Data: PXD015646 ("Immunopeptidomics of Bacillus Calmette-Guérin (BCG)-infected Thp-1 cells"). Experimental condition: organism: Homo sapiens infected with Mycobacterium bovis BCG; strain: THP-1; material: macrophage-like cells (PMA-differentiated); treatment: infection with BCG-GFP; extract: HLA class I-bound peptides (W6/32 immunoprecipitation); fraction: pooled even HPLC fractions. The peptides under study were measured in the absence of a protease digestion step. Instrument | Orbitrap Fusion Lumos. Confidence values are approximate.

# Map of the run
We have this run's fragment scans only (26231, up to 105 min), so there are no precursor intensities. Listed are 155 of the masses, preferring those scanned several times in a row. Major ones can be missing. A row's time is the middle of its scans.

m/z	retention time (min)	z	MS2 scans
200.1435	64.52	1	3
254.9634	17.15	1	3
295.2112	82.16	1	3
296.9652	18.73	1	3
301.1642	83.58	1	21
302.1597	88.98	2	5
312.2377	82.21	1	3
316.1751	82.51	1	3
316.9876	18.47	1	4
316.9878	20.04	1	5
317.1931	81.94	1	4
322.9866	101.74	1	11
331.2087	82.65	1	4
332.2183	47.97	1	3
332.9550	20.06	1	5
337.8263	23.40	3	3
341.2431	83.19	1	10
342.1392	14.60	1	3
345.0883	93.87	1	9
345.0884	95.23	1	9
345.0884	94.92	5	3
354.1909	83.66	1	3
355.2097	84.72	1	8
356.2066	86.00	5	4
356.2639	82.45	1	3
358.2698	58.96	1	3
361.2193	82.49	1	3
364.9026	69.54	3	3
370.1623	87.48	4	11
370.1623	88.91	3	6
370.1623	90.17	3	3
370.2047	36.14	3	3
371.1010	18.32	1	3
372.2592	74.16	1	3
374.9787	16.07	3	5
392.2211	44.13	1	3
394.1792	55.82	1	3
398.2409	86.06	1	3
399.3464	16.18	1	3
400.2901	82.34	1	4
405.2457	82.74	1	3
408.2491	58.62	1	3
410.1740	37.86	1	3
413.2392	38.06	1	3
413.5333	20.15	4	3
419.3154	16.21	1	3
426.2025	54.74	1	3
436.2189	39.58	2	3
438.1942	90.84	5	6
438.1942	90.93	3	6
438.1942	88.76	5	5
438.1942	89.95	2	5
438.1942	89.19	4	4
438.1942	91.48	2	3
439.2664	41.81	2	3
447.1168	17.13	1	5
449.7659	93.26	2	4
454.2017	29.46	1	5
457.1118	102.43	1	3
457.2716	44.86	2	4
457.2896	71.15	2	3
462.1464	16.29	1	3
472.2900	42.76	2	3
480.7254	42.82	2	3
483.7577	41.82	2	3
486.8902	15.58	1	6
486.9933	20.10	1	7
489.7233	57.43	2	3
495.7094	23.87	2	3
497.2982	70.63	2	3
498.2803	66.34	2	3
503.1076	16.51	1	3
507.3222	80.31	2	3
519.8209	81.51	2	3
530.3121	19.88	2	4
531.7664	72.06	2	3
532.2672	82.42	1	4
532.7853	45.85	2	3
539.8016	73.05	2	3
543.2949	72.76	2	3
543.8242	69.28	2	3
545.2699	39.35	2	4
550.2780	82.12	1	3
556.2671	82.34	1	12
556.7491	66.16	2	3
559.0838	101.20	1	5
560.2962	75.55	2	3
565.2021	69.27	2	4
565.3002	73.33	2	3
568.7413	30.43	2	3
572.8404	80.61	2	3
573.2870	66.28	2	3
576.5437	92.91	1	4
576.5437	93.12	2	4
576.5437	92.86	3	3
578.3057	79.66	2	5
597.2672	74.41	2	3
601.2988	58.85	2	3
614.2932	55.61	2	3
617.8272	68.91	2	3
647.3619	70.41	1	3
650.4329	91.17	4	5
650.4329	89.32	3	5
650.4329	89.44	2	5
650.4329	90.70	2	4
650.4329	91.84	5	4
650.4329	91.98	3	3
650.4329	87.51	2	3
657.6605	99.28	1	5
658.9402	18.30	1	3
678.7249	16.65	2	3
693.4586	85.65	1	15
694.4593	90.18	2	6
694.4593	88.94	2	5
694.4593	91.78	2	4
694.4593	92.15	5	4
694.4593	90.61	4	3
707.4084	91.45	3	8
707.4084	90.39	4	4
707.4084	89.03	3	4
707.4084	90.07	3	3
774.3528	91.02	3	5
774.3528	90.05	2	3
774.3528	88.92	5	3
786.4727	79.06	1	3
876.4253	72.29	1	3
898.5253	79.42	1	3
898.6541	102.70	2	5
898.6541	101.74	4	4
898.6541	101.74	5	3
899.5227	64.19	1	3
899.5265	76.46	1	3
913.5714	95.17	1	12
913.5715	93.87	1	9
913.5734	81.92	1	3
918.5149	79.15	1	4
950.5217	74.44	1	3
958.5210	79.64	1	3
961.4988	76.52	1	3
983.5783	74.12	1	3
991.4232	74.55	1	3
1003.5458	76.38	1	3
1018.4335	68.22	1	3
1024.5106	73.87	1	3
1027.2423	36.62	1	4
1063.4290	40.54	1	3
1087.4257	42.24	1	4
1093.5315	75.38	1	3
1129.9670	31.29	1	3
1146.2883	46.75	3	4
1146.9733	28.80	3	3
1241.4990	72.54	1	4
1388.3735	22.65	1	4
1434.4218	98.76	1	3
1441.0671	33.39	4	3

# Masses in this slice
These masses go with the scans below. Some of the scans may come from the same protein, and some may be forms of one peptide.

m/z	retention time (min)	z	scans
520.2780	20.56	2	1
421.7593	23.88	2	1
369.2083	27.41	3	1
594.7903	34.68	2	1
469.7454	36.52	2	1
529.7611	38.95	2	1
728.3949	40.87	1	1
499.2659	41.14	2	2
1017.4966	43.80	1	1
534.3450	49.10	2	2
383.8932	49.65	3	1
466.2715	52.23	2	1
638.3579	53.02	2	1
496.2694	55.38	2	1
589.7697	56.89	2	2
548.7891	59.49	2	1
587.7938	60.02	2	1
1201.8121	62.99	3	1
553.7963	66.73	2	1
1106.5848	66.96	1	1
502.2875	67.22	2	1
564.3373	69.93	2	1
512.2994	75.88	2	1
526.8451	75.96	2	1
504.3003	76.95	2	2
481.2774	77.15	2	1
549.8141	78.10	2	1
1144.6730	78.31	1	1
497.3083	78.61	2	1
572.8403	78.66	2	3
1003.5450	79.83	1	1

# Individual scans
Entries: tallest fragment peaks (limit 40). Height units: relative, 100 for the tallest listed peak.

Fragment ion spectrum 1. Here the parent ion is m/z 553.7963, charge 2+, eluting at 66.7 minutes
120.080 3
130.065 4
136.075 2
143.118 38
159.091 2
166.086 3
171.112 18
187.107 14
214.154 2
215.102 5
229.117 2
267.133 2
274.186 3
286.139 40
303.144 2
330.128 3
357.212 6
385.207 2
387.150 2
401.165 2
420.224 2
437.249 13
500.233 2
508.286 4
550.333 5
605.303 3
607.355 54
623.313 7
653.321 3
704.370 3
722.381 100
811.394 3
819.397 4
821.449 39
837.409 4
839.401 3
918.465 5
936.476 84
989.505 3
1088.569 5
Explained peaks: y2 +RV 274.186; y3 +Y 437.249; y4 +I 550.333; y5 +G 607.355; y6 +D 722.381; y7 +V 821.449; y8 +D 936.476; b2 +GL 171.112; b3 +D 286.139; b4 +V 385.207; b5 +D 500.233; b9 989.505; y3-17 420.224; y6-18 704.370; y8-18 918.465; a2 143.118; a4 357.212; internal DV-28 187.107; internal DV 215.102; internal LD 229.117; internal DVD 330.128; internal DVDG 387.150; imm Y 136.075
Assignment: GLDVDGIYRV, probability 0.99

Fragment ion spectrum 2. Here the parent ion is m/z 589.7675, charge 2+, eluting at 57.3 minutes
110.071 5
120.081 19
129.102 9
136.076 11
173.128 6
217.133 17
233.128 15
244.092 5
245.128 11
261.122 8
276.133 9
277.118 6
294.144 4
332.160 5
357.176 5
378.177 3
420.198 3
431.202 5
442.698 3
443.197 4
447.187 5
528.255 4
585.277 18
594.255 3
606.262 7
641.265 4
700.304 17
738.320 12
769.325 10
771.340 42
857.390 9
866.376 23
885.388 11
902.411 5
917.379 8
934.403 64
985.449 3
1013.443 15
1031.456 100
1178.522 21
Explained peaks: y2 +QF 294.144; y3 +H 431.202; y4 +P 528.255; y5 +G 585.277; y6 +D 700.304; y7 +A 771.340; y8 +Y 934.403; y9 +P 1031.456; b2 +FP 245.128; b5 +YAD 594.255; b8 +GPH 885.388; b8^2 443.197; b9 +Q 1013.443; y2-18 276.133; y2-17 277.118; y8-17 917.379; a2 217.133; a8 857.390; a9 985.449; precursor 1178.522; internal PY-28 233.128; internal ADG 244.092; internal PY 261.122; internal PYA 332.160; internal GPHQ 420.198; internal PYAD 447.187; imm H 110.071; imm F 120.081; imm Y 136.076
Assignment: FPYADGPHQF, probability 0.99

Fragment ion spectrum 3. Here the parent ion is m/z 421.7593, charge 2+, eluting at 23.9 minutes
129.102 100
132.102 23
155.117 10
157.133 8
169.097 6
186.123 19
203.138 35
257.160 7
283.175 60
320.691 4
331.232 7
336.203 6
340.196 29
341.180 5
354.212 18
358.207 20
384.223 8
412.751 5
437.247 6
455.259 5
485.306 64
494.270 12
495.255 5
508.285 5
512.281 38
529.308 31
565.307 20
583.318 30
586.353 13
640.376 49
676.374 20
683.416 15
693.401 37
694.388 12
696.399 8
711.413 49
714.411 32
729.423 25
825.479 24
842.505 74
Explained peaks: y1 +L 132.102; y2 +A 203.138; y3 +K 331.232; y5 +PG 485.306; y6 +T 586.353; y8 +GA 714.411; b2 +KG 186.123; b3 +A 257.160; b4 +T 358.207; b5 +P 455.259; b6 +G 512.281; b7 +K 640.376; b7^2 320.691; b8 +A 711.413; y8-18 696.399; b2-17 169.097; b4-18 340.196; b4-17 341.180; b5-18 437.247; b6-18 494.270; b6-17 495.255; b8-18 693.401; b8-17 694.388; a8 683.416; precursor-18^2 412.751; precursor 842.505; internal PGK 283.175; internal PGKA 354.212; internal TPGK 384.223
Assignment: KGATPGKAL, probability 0.99

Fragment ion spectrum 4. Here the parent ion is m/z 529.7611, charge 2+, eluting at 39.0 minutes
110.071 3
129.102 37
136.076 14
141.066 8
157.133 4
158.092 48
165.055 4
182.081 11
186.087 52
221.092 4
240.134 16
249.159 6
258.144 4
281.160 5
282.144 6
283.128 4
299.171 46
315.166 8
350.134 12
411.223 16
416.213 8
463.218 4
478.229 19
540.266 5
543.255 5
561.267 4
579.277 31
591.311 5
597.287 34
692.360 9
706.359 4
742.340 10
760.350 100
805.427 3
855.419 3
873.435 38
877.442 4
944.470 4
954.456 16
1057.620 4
Explained peaks: y1 +Y 182.081; y2 +T 283.128; y3 +K 411.223; y4 +E 540.266; y5 +G 597.287; y6 +Y 760.350; y7 +I 873.435; y8 +A 944.470; b2 +NA 186.087; b3 +I 299.171; b8 877.442; y5-18 579.277; y6-18 742.340; y7-18 855.419; b3-18 281.160; b3-17 282.144; a2 158.092; internal YG 221.092; internal EK-18 240.134; internal EK 258.144; internal GEK 315.166; internal YGE 350.134; internal GEKT 416.213; internal IYGE 463.218; internal YGEK 478.229; imm Y 136.076
Assignment: NAIYGEKTY, probability 0.99

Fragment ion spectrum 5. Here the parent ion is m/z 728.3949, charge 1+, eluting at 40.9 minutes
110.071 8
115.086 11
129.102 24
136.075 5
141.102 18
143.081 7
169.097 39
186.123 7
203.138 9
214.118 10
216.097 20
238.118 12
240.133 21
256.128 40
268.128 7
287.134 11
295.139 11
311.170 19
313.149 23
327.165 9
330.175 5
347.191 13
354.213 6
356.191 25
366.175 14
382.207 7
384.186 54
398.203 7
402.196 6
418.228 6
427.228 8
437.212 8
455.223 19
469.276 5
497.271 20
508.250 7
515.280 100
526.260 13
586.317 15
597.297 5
Explained peaks: y2 +AL 203.138; y4 +SG 347.191; y5 +A 418.228; y6 +P 515.280; y7 +A 586.317; b2 +AA 143.081; b3 +A 214.118; b4 +P 311.170; b5 +A 382.207; b7 +SG 526.260; b8 +A 597.297; y6-18 497.271; b7-18 508.250; a2 115.086; a3 186.123; a5 354.213; internal ASG 216.097; internal PAS-18 238.118; internal AAP 240.133; internal PAS 256.128; internal ASGA 287.134; internal PASG 313.149; internal APAS 327.165; internal PASGA 384.186
Assignment: AAAPASGAL, probability 0.99

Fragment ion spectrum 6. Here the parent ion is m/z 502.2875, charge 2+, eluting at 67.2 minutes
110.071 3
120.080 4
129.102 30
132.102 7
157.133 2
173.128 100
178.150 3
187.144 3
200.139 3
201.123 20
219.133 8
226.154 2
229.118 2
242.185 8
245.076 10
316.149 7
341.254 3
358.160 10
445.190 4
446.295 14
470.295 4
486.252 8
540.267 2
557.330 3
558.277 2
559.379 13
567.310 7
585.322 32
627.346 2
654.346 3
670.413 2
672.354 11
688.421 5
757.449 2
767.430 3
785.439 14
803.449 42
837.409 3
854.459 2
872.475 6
Explained peaks: y1 +I 132.102; y2 +S 219.133; y4 +KV 446.295; y5 +L 559.379; y6 +E 688.421; y7 +D 803.449; b2 +SL 201.123; b3 +D 316.149; b4 +E 445.190; b5 +L 558.277; b7 +KV 785.439; b8 +S 872.475; y6-18 670.413; b5-18 540.267; b7-18 767.430; b8-18 854.459; a2 173.128; internal LD 229.118; internal LK 242.185; internal DE 245.076; internal LKV 341.254; internal LDE 358.160; internal ELKV 470.295; internal DELK 486.252
Assignment: SLDELKVSI, probability 0.99

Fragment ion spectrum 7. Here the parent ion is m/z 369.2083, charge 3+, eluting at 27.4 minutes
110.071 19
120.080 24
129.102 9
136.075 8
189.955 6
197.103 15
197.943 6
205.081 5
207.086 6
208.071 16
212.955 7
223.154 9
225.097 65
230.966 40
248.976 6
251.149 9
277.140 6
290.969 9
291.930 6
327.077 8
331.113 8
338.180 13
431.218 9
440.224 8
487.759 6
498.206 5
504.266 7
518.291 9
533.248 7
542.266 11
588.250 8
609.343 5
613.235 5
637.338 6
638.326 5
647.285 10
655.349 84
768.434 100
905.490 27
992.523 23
Explained peaks: y4 518.291; y5 +H 655.349; y6 +L 768.434; y7 +H 905.490; y8 +S 992.523; b3 +ISH 338.180; b8^2 487.759; y5-18 637.338; y5-17 638.326; internal SH-28 197.103; internal SH-18 207.086; internal HL-28 223.154; internal SH 225.097; internal HL 251.149; imm H 110.071
Assignment: ISHLHRTEL, probability 0.99

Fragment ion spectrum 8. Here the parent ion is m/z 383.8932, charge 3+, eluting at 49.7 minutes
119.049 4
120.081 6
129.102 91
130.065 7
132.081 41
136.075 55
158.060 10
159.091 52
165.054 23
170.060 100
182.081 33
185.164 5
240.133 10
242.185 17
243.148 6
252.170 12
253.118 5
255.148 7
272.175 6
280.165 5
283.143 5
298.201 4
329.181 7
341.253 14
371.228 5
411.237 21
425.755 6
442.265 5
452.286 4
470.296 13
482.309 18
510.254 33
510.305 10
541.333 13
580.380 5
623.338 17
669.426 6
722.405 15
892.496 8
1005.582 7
Explained peaks: y1 +Y 182.081; y2 +A 253.118; y4 +KE 510.254; y5 +I 623.338; y6 +V 722.405; y7^2 +K 425.755; b3-17 411.237; b4-17 510.305; a2 272.175; internal KEA 329.181; internal LKV 341.253; internal IKE 371.228; internal IKEA 442.265; internal VIKE 470.296; imm Y 136.075; imm W 159.091
Assignment: WLKVIKEAY, probability 0.99

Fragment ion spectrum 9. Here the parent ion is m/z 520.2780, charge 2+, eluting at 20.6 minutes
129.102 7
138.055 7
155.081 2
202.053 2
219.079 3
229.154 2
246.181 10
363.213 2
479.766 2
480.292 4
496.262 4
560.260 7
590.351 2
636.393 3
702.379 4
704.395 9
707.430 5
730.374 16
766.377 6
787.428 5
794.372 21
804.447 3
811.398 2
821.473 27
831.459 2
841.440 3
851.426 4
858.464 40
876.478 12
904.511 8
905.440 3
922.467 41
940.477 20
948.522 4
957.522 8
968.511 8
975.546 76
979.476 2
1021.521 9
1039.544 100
Explained peaks: y2 +KV 246.181; y4 +PH 480.292; y5 +R 636.393; y6 +A 707.430; y7 +N 821.473; y8 +M[Oxidation] 968.511; b2 +AM[Oxidation] 219.079; b5 +NAR 560.260; b7 +PH 794.372; b8 +K 922.467; y2-17 229.154; y7-17 804.447; y8-64 904.511; b2-64 155.081; b5-64 496.262; b7-64 730.374; b8-64 858.464; b8-17 905.440; a7 766.377; precursor 1039.544; internal PHK 363.213
Assignment: AM[Oxidation]NARPHKV, probability 0.99

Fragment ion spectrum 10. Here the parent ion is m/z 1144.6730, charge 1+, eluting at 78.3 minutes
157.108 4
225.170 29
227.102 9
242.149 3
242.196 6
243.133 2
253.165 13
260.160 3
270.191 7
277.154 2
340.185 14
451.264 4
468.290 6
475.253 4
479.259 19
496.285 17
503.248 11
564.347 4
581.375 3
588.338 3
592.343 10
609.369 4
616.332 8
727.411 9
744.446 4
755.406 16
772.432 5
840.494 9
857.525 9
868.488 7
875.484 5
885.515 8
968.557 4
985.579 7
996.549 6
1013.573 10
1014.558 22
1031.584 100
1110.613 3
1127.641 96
Explained peaks: -
Assignment: none found

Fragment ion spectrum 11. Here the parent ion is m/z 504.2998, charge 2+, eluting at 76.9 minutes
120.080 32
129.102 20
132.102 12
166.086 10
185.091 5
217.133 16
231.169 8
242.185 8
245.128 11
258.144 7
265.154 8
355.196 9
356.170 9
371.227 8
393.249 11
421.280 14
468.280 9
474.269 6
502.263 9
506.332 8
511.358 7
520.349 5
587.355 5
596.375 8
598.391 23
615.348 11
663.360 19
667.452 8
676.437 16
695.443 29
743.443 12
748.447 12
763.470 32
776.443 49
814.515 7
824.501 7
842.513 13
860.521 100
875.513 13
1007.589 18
Explained peaks: y1 +F 166.086; y2 +V 265.154; y3 +K 393.249; y4 +I 506.332; y6 +GI 676.437; y7 +S 763.470; y8 +P 860.521; b2 +FP 245.128; b5 +SGI 502.263; b6 +I 615.348; b7 +K 743.443; b8 +V 842.513; b8-18 824.501; a2 217.133; a5 474.269; a6 587.355; a8 814.515; precursor 1007.589; internal PS 185.091; internal IK 242.185; internal SGI 258.144; internal PSGI 355.196; internal SGII 371.227; internal PSGII 468.280; internal PSGIIK 596.375; imm F 120.080
Assignment: FPSGIIKVF, probability 0.99

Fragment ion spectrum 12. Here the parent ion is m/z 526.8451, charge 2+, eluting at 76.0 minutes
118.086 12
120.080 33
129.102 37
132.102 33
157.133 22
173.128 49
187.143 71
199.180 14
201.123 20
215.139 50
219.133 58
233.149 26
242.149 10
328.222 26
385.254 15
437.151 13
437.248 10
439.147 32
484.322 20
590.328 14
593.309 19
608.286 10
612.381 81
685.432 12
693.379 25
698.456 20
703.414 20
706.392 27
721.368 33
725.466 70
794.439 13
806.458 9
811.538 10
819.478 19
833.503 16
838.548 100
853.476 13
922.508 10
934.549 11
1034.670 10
Explained peaks: y1 +I 132.102; y3 +PR 385.254; y4 +V 484.322; y5 +Q 612.381; y6 +I 725.466; y7 +L 838.548; b2 +TL 215.139; b3 +L 328.222; a2 187.143; internal IQ 242.149
Assignment: TLLIQVPRI, probability 0.99

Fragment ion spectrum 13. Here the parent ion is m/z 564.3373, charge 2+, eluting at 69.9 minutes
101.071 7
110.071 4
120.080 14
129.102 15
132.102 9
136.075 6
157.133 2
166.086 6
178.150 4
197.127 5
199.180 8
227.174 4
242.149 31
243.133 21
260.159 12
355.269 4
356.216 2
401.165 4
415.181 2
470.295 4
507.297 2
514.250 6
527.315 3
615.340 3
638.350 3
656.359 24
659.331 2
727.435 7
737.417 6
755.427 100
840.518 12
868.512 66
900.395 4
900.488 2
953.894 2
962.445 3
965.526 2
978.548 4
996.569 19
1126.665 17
Explained peaks: y1 +L 132.102; y2 +Q 260.159; b4 401.165; b5 +L 514.250; b7 +LK 755.427; b8 +I 868.512; b9 +Q 996.569; y2-18 242.149; y2-17 243.133; y3-17 356.216; b7-18 737.417; a7 727.435; a8 840.518; internal LL-28 199.180; internal LL 227.174; internal LLK 355.269; internal DLLK 470.295; imm Q 101.071
Assignment: DLGDLLKIQL, probability 0.80; DLGDLKLIQL, probability 0.15
The peaks leave doubt about the order of one residue pair.

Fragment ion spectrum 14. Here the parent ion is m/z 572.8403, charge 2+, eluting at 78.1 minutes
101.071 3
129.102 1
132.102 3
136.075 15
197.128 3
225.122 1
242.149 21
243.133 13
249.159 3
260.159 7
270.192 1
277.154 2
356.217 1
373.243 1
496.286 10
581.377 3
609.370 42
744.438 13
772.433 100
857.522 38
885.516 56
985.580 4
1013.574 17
Explained peaks: y1 +L 132.102; y2 +Q 260.159; y3 +I 373.243; b2 +RL 270.192; b4 +PE 496.286; b5 +I 609.370; b6 +Y 772.433; b7 +I 885.516; b8 +Q 1013.574; y2-18 242.149; y2-17 243.133; y3-17 356.217; a5 581.377; a6 744.438; a7 857.522; a8 985.580; internal IY-28 249.159; internal IY 277.154; imm Q 101.071; imm Y 136.075
Assignment: RLPEIYIQL, probability 0.99

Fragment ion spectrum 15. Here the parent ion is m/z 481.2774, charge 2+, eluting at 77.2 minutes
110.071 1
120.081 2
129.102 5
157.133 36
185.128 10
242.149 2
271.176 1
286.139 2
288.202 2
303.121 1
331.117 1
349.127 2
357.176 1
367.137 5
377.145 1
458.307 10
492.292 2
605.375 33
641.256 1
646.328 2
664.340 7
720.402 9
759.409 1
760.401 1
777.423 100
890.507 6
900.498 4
Explained peaks: y2 +RL 288.202; y4 +GI 458.307; y5 +F 605.375; y6 +D 720.402; y7 +G 777.423; y8 +L 890.507; b2 +AL 185.128; b3 +G 242.149; b4 +D 357.176; y2-17 271.176; y7-18 759.409; y7-17 760.401; a2 157.133; internal LGD 286.139; internal GDFG 377.145; imm F 120.081
Assignment: ALGDFGIRL, probability 0.99

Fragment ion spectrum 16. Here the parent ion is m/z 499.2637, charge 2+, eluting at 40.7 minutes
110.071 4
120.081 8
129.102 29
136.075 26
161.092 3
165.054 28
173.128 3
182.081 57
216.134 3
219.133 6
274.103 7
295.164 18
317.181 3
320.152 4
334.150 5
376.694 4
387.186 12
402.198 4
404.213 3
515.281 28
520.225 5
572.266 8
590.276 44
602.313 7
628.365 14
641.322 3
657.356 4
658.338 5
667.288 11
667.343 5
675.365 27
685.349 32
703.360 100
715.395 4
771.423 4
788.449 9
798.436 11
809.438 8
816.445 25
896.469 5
Explained peaks: y1 +Y 182.081; y2 +L 295.164; y7 809.438; y8 +S 896.469; b3 +TSK 317.181; b4 +S 404.213; b6 +GE 590.276; b7 +I 703.360; b8 +L 816.445; b4-17 387.186; b6-18 572.266; b7-18 685.349; b8-18 798.436; a2 161.092; a7 675.365; a8 788.449; internal SK 216.134; internal SGE 274.103; internal KSGE 402.198; imm Y 136.075
Assignment: TSKSGEILY, probability 0.99

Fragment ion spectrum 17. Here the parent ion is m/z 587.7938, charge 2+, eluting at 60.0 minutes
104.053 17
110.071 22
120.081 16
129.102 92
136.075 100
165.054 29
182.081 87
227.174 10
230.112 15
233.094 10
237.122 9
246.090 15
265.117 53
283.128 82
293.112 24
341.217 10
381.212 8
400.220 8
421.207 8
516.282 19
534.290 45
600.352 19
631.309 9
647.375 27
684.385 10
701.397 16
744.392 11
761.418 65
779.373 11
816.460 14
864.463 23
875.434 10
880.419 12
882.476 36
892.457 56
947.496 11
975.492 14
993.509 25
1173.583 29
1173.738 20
Explained peaks: y1 +Y 182.081; y2 +T 283.128; y7 882.476; b2 +YE 293.112; b3 +K 421.207; b4 +L 534.290; b5 +I 647.375; b6 +N 761.418; b6^2 381.212; b7 +M 892.457; b8 +T 993.509; y7-18 864.463; b4-18 516.282; b6-17 744.392; b7-17 875.434; b8-18 975.492; a2 265.117; internal LI 227.174; internal MT 233.094; internal NM 246.090; internal LIN 341.217; imm M 104.053; imm Y 136.075
Assignment: YEKLINMTY, probability 0.99

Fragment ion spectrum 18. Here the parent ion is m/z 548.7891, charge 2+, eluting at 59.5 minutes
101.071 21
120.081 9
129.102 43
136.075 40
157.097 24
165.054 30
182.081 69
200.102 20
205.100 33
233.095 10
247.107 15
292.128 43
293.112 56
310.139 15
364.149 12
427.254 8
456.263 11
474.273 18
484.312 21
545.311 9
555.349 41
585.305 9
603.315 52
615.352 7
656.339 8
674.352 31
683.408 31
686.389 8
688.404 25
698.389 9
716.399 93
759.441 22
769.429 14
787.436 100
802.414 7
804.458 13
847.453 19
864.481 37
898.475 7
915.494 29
Explained peaks: y1 +Y 182.081; y2 +Q 310.139; y7 864.481; b2 +TM 233.095; b4 +KL 474.273; b5 +E 603.315; b6 +L 716.399; b7 +A 787.436; b8 +Q 915.494; y2-18 292.128; y2-17 293.112; y3-17 364.149; y7-17 847.453; b4-18 456.263; b5-18 585.305; b6-18 698.389; b7-18 769.429; b8-17 898.475; a2 205.100; a6 688.404; a7 759.441; internal AQ 200.102; internal LELA 427.254; internal KLEL 484.312; imm Q 101.071; imm Y 136.075
Assignment: TMKLELAQY, probability 0.99

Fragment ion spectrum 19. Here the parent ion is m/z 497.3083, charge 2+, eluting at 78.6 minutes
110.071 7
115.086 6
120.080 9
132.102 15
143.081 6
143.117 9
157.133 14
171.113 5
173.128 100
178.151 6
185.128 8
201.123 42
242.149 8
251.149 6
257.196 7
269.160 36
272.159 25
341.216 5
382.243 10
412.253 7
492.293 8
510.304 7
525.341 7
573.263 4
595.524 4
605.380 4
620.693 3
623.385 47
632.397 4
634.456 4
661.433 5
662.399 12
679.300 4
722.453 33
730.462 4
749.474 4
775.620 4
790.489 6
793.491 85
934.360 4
Explained peaks: y1 +L 132.102; y2 +H 269.160; y3 +I 382.243; y4 +Q 510.304; y5 +L 623.385; y6 +V 722.453; y7 +A 793.491; b2 +SL 201.123; b3 +A 272.159; y2-18 251.149; y4-18 492.293; a2 173.128; internal AV-28 143.117; internal LA-28 157.133; internal AV 171.113; internal LA 185.128; internal LQ 242.149; internal VLQ 341.216; internal AVLQ 412.253; imm H 110.071
Assignment: SLAVLQIHL, probability 0.99

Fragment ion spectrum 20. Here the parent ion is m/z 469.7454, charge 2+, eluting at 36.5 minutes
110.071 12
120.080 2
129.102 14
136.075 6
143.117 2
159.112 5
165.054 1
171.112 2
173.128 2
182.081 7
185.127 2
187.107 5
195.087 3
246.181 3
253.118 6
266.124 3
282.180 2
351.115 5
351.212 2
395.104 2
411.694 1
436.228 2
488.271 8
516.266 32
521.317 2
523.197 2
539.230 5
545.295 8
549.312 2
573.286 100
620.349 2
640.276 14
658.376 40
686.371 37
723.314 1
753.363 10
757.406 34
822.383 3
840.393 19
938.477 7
Explained peaks: y1 +Y 182.081; y2 +A 253.118; b2 +HG 195.087; b3 +A 266.124; b5 +LH 516.266; b6 +G 573.286; b7 +L 686.371; b8 +A 757.406; a5 488.271; a6 545.295; a7 658.376; precursor 938.477; internal GL-28 143.117; internal GL 171.112; internal AL 185.127; imm H 110.071; imm Y 136.075
Assignment: HGALHGLAY, probability 0.99

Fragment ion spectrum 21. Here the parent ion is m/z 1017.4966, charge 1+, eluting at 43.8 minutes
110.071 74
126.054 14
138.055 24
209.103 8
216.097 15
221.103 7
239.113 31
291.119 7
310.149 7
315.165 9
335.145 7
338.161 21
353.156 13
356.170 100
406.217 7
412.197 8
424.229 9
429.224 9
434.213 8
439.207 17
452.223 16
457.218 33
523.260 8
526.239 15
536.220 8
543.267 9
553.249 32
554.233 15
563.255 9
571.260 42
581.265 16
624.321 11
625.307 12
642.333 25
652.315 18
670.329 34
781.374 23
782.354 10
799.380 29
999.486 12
Explained peaks: b3 +FAH 356.170; b4 +T 457.218; b5 +N 571.260; b6 +V 670.329; b4-18 439.207; b5-18 553.249; b5-17 554.233; b6-18 652.315; a4 429.224; a5 543.267; a6 642.333; precursor-18 999.486; internal AH 209.103; internal TN 216.097; internal HT-18 221.103; internal HT 239.113; internal AHT 310.149; internal TNV 315.165; internal HTN-18 335.145; internal HTN 353.156; internal HTNV 452.223; imm H 110.071
Assignment: FAHTNVESL, probability 0.99

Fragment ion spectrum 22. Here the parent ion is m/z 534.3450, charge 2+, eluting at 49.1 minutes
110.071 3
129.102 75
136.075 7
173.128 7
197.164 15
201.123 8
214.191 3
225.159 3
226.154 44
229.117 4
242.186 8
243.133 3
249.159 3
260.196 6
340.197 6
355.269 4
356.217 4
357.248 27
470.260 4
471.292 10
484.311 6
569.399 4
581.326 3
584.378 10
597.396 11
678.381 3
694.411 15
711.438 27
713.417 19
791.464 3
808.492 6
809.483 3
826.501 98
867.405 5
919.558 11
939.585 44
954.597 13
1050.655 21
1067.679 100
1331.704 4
Explained peaks: y2 +KL 260.196; y3 +P 357.248; y4 +N 471.292; y5 +I 584.378; y6 +E 713.417; y7 +L 826.501; y8 +I 939.585; b2 +KI 242.186; b3 +L 355.269; b4 +E 484.311; b5 +I 597.396; b6 +N 711.438; b7 +P 808.492; b2-17 225.159; b6-17 694.411; b7-17 791.464; b8-17 919.558; a2 214.191; a5 569.399; precursor 1067.679; internal PK 226.154; internal LE 243.133; internal NPK 340.197; internal ILE 356.217; internal LEIN 470.260
Assignment: KILEINPKL, probability 0.99

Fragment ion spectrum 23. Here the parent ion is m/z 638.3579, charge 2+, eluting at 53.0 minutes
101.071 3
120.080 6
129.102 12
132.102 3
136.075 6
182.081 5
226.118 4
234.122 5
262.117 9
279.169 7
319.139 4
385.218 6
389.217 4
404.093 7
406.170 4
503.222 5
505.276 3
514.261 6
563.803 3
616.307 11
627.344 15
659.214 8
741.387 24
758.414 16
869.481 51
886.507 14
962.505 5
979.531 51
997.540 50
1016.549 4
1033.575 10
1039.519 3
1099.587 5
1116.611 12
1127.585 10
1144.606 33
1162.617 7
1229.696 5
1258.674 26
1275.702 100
Explained peaks: y1 +L 132.102; y2 +F 279.169; b3 +RLD 385.218; b4 +E 514.261; b5 +I 627.344; b6 +N 741.387; b7 +K 869.481; b8 +Q 997.540; b9 +F 1144.606; y3-18 389.217; b8-18 979.531; b9-17 1127.585; b9-18^2 563.803; a9 1116.611; precursor 1275.702; imm Q 101.071; imm F 120.080
Assignment: RLDEINKQFL, probability 0.99

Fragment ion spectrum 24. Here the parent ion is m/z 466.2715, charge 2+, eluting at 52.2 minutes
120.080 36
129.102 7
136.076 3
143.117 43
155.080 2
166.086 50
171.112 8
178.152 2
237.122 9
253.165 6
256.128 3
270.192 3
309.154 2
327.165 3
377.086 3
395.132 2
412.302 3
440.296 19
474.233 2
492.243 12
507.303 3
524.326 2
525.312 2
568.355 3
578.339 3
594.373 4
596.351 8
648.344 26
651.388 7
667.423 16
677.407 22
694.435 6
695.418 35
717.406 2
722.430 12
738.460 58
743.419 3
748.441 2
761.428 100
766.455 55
Explained peaks: y1 +F 166.086; y2 +A 237.122; y5 +PGT 492.243; y6 +R 648.344; y7 +I 761.428; b2 +GI 171.112; b4 +IR 440.296; b6 +PG 594.373; b7 +T 695.418; b8 +A 766.455; y5-18 474.233; y7-18 743.419; b7-18 677.407; b8-18 748.441; a2 143.117; a4 412.302; a7 667.423; a8 738.460; internal PG 155.080; internal PGT 256.128; internal IR 270.192; internal PGTA 327.165; imm F 120.080
Assignment: GIIRPGTAF, probability 0.99

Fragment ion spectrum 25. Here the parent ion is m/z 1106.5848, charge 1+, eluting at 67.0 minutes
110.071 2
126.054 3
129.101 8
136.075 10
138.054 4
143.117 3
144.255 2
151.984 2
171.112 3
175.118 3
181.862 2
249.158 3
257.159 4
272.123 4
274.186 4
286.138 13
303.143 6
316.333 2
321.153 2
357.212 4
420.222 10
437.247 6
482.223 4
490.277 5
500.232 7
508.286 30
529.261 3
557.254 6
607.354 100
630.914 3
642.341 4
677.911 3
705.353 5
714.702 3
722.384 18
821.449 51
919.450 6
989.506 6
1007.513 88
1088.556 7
The same neutral mass as scan 1, in a different charge state and at about the same time. The peaks in common include that scan's b3, b5, b9, y2, y3, y5, y6 and y7.
Explained peaks: y2 +RV 274.186; y3 +Y 437.247; y5 +GI 607.354; y6 +D 722.384; y7 +V 821.449; b2 +GL 171.112; b3 +D 286.138; b5 +VD 500.232; b6 +G 557.254; b9 +IYR 989.506; y6-17 705.353; y8-17 919.450; b5-18 482.223; a2 143.117; a6 529.261; internal VDG 272.123; internal GIYR 490.277; imm Y 136.075
Assignment: GLDVDGIYRV, probability 0.99

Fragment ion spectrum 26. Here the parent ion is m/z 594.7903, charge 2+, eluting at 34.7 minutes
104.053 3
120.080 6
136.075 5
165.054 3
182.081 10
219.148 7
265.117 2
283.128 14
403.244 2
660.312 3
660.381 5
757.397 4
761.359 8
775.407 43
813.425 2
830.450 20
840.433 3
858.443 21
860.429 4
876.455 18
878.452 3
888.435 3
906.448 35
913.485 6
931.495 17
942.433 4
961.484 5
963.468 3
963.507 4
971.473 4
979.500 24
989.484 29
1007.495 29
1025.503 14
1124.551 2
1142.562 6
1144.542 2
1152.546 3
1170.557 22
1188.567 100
Explained peaks: y1 +Y 182.081; y2 +T 283.128; y7 942.433; b3 +FVR 403.244; b5 +KE 660.381; b6 +D 775.407; b7 +M 906.448; b8 +T 1007.495; y2-18 265.117; b6-18 757.397; b7-18 888.435; b8-18 989.484; a2 219.148; a7 878.452; a8 979.500; precursor 1188.567; imm M 104.053; imm F 120.080; imm Y 136.075
Assignment: FVRKEDMTY, probability 0.99

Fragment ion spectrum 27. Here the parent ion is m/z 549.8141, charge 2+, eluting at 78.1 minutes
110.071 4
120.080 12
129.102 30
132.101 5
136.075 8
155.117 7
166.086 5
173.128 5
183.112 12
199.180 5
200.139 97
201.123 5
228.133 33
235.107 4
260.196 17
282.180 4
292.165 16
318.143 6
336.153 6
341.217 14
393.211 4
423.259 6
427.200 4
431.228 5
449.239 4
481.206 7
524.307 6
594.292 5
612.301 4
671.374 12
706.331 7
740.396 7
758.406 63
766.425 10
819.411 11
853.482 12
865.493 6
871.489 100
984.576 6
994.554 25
Explained peaks: y1 +L 132.101; y2 +K 260.196; y3 +Y 423.259; y4 +T 524.307; y5 +F 671.374; y6 +S 758.406; y7 +L 871.489; y8 +L 984.576; b2 +NL 228.133; b3 +L 341.217; y6-18 740.396; y7-18 853.482; a2 200.139; internal LS-28 173.128; internal LS-18 183.112; internal LS 201.123; internal SF 235.107; internal YK 292.165; internal SFT-18 318.143; internal SFT 336.153; internal TYK 393.211; internal LSFT 449.239; imm F 120.080; imm Y 136.075
Assignment: NLLSFTYKL, probability 0.95

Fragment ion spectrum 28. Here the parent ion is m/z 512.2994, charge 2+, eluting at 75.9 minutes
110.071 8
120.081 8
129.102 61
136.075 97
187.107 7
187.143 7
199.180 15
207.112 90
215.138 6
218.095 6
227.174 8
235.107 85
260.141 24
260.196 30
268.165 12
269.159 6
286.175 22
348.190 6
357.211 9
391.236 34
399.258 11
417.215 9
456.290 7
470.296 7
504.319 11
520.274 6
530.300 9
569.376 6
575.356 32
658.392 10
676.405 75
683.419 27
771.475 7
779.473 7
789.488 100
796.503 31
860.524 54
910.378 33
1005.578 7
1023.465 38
Explained peaks: y2 +KL 260.196; y3 +M 391.236; y4 +I 504.319; y5 +A 575.356; y6 +T 676.405; y7 +L 789.488; y8 +A 860.524; b2 +YA 235.107; b3 +L 348.190; b5 +TA 520.274; y6-18 658.392; y7-18 771.475; a2 207.112; internal LT-28 187.143; internal LT 215.138; internal MK 260.141; internal ALT-18 268.165; internal ALT 286.175; internal ALTA 357.211; internal LTAI 399.258; internal TAIM 417.215; imm Y 136.075
Assignment: YALTAIMKL, probability 0.60; YALTALMKL, probability 0.40
Mass alone cannot separate the I and L versions.

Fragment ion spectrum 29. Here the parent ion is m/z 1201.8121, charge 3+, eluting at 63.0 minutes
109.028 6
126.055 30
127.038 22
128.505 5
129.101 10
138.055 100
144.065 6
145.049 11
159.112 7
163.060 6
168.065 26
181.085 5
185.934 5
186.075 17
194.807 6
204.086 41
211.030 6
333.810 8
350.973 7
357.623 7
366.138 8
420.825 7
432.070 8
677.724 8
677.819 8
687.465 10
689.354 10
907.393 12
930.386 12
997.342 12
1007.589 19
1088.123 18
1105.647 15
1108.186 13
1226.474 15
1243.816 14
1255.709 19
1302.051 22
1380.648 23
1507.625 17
Explained peaks: -
Assignment: unidentified

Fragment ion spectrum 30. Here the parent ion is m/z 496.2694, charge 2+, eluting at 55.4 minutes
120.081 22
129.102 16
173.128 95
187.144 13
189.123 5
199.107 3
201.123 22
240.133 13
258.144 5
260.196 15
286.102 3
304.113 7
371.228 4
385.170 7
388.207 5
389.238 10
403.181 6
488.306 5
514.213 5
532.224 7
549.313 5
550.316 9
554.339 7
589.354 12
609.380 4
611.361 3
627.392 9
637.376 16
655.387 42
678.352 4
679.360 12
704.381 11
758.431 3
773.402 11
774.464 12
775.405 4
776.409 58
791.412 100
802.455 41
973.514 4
Explained peaks: y2 +KL 260.196; y3 +E 389.238; y4 +V 488.306; y5 +T 589.354; y6 +D 704.381; y7 +S 791.412; b2 +SL 201.123; b4 +SD 403.181; y3-18 371.228; y7-18 773.402; b4-18 385.170; a2 173.128; internal EK-18 240.133; internal EK 258.144; internal SDT-18 286.102; internal SDT 304.113
Assignment: SLSDTVEKL, probability 0.99

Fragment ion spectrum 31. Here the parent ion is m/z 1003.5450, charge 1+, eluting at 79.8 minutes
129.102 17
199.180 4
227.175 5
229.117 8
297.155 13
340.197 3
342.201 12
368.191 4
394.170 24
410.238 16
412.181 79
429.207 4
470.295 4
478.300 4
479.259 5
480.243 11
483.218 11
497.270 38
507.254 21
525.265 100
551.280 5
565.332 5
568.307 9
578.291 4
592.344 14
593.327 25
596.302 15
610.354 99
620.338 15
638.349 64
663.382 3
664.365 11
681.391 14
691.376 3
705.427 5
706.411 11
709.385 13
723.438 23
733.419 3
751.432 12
Explained peaks: b3 +[Gln->pyro-Glu]-QGK 297.155; b4 +D 412.181; b5 +L 525.265; b6 +L 638.349; b7 +I 751.432; b4-18 394.170; b5-18 507.254; b6-18 620.338; b7-18 733.419; a5 497.270; a6 610.354; a7 723.438; internal LL-28 199.180; internal LL 227.175; internal DL 229.117; internal DLL 342.201; internal KDLL 470.295
Assignment: [Gln->pyro-Glu]-QGKDLLIAY, probability 0.99

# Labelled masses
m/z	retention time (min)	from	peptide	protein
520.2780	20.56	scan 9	AM[Oxidation]NARPHKV	HNRNPA1 (or a close relative)
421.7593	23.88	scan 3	KGATPGKAL	NCL
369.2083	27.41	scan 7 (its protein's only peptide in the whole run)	ISHLHRTEL	SAFB2 (rests on one peptide)
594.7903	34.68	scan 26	FVRKEDMTY	SRSF1
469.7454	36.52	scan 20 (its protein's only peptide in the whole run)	HGALHGLAY	TAOK3 (rests on one peptide)
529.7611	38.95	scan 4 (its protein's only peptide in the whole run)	NAIYGEKTY	SERPINB10 (rests on one peptide)
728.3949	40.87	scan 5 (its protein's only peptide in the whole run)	AAAPASGAL	ATP5F1B (rests on one peptide)
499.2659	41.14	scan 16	TSKSGEILY	GBE1
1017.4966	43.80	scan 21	FAHTNVESL	PDIA3
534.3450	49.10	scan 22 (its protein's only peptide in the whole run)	KILEINPKL	TTC12 (rests on one peptide)
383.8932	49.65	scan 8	WLKVIKEAY	AFAP1
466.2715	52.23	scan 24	GIIRPGTAF	PLEC
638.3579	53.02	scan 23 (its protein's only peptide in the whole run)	RLDEINKQFL	AIF1 (rests on one peptide)
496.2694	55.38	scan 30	SLSDTVEKL	DCTN1
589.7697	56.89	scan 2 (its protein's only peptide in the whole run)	FPYADGPHQF	MAN2B1 (rests on one peptide)
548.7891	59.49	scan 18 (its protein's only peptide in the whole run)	TMKLELAQY	ATP5F1A (rests on one peptide)
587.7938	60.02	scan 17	YEKLINMTY	MADD
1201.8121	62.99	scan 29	not assigned	-
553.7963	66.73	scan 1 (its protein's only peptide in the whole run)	GLDVDGIYRV	ARHGAP9 (or a close relative) (rests on one peptide)
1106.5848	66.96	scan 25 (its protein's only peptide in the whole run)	GLDVDGIYRV	ARHGAP9 (or a close relative) (rests on one peptide)
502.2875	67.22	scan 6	SLDELKVSI	FCHO2
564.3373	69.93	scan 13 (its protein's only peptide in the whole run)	DLGDLLKIQL (uncertain)	LIPG, if the peptide is right (rests on one peptide)
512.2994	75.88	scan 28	YALTAIMKL (I or L uncertain)	AP1G1 (or a close relative)
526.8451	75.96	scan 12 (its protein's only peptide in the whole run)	TLLIQVPRI	DNAAF2 (rests on one peptide)
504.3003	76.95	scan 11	FPSGIIKVF	FCHO2
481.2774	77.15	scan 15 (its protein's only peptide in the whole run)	ALGDFGIRL	NLRP3 (rests on one peptide)
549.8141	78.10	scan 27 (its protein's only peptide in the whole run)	NLLSFTYKL	CENPO (rests on one peptide)
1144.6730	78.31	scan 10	not assigned	-
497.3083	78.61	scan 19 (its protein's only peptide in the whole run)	SLAVLQIHL	ZNF521 (rests on one peptide)
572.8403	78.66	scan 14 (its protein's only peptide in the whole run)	RLPEIYIQL	EHD4 (rests on one peptide)
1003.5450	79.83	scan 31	[Gln->pyro-Glu]-QGKDLLIAY	PDIA3

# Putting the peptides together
- Scans 6 and 11: 2 peptides of F-BAR domain only protein 2 (FCHO2, Q0JRZ9, Homo sapiens). These scans cover residues 373-381 and 577-585 of its 810 residues.
- Scans 21 and 31: 2 peptides of Protein disulfide-isomerase A3 (PDIA3, P30101, Homo sapiens). These scans cover residues 184-192 and 256-264 of its 505 residues.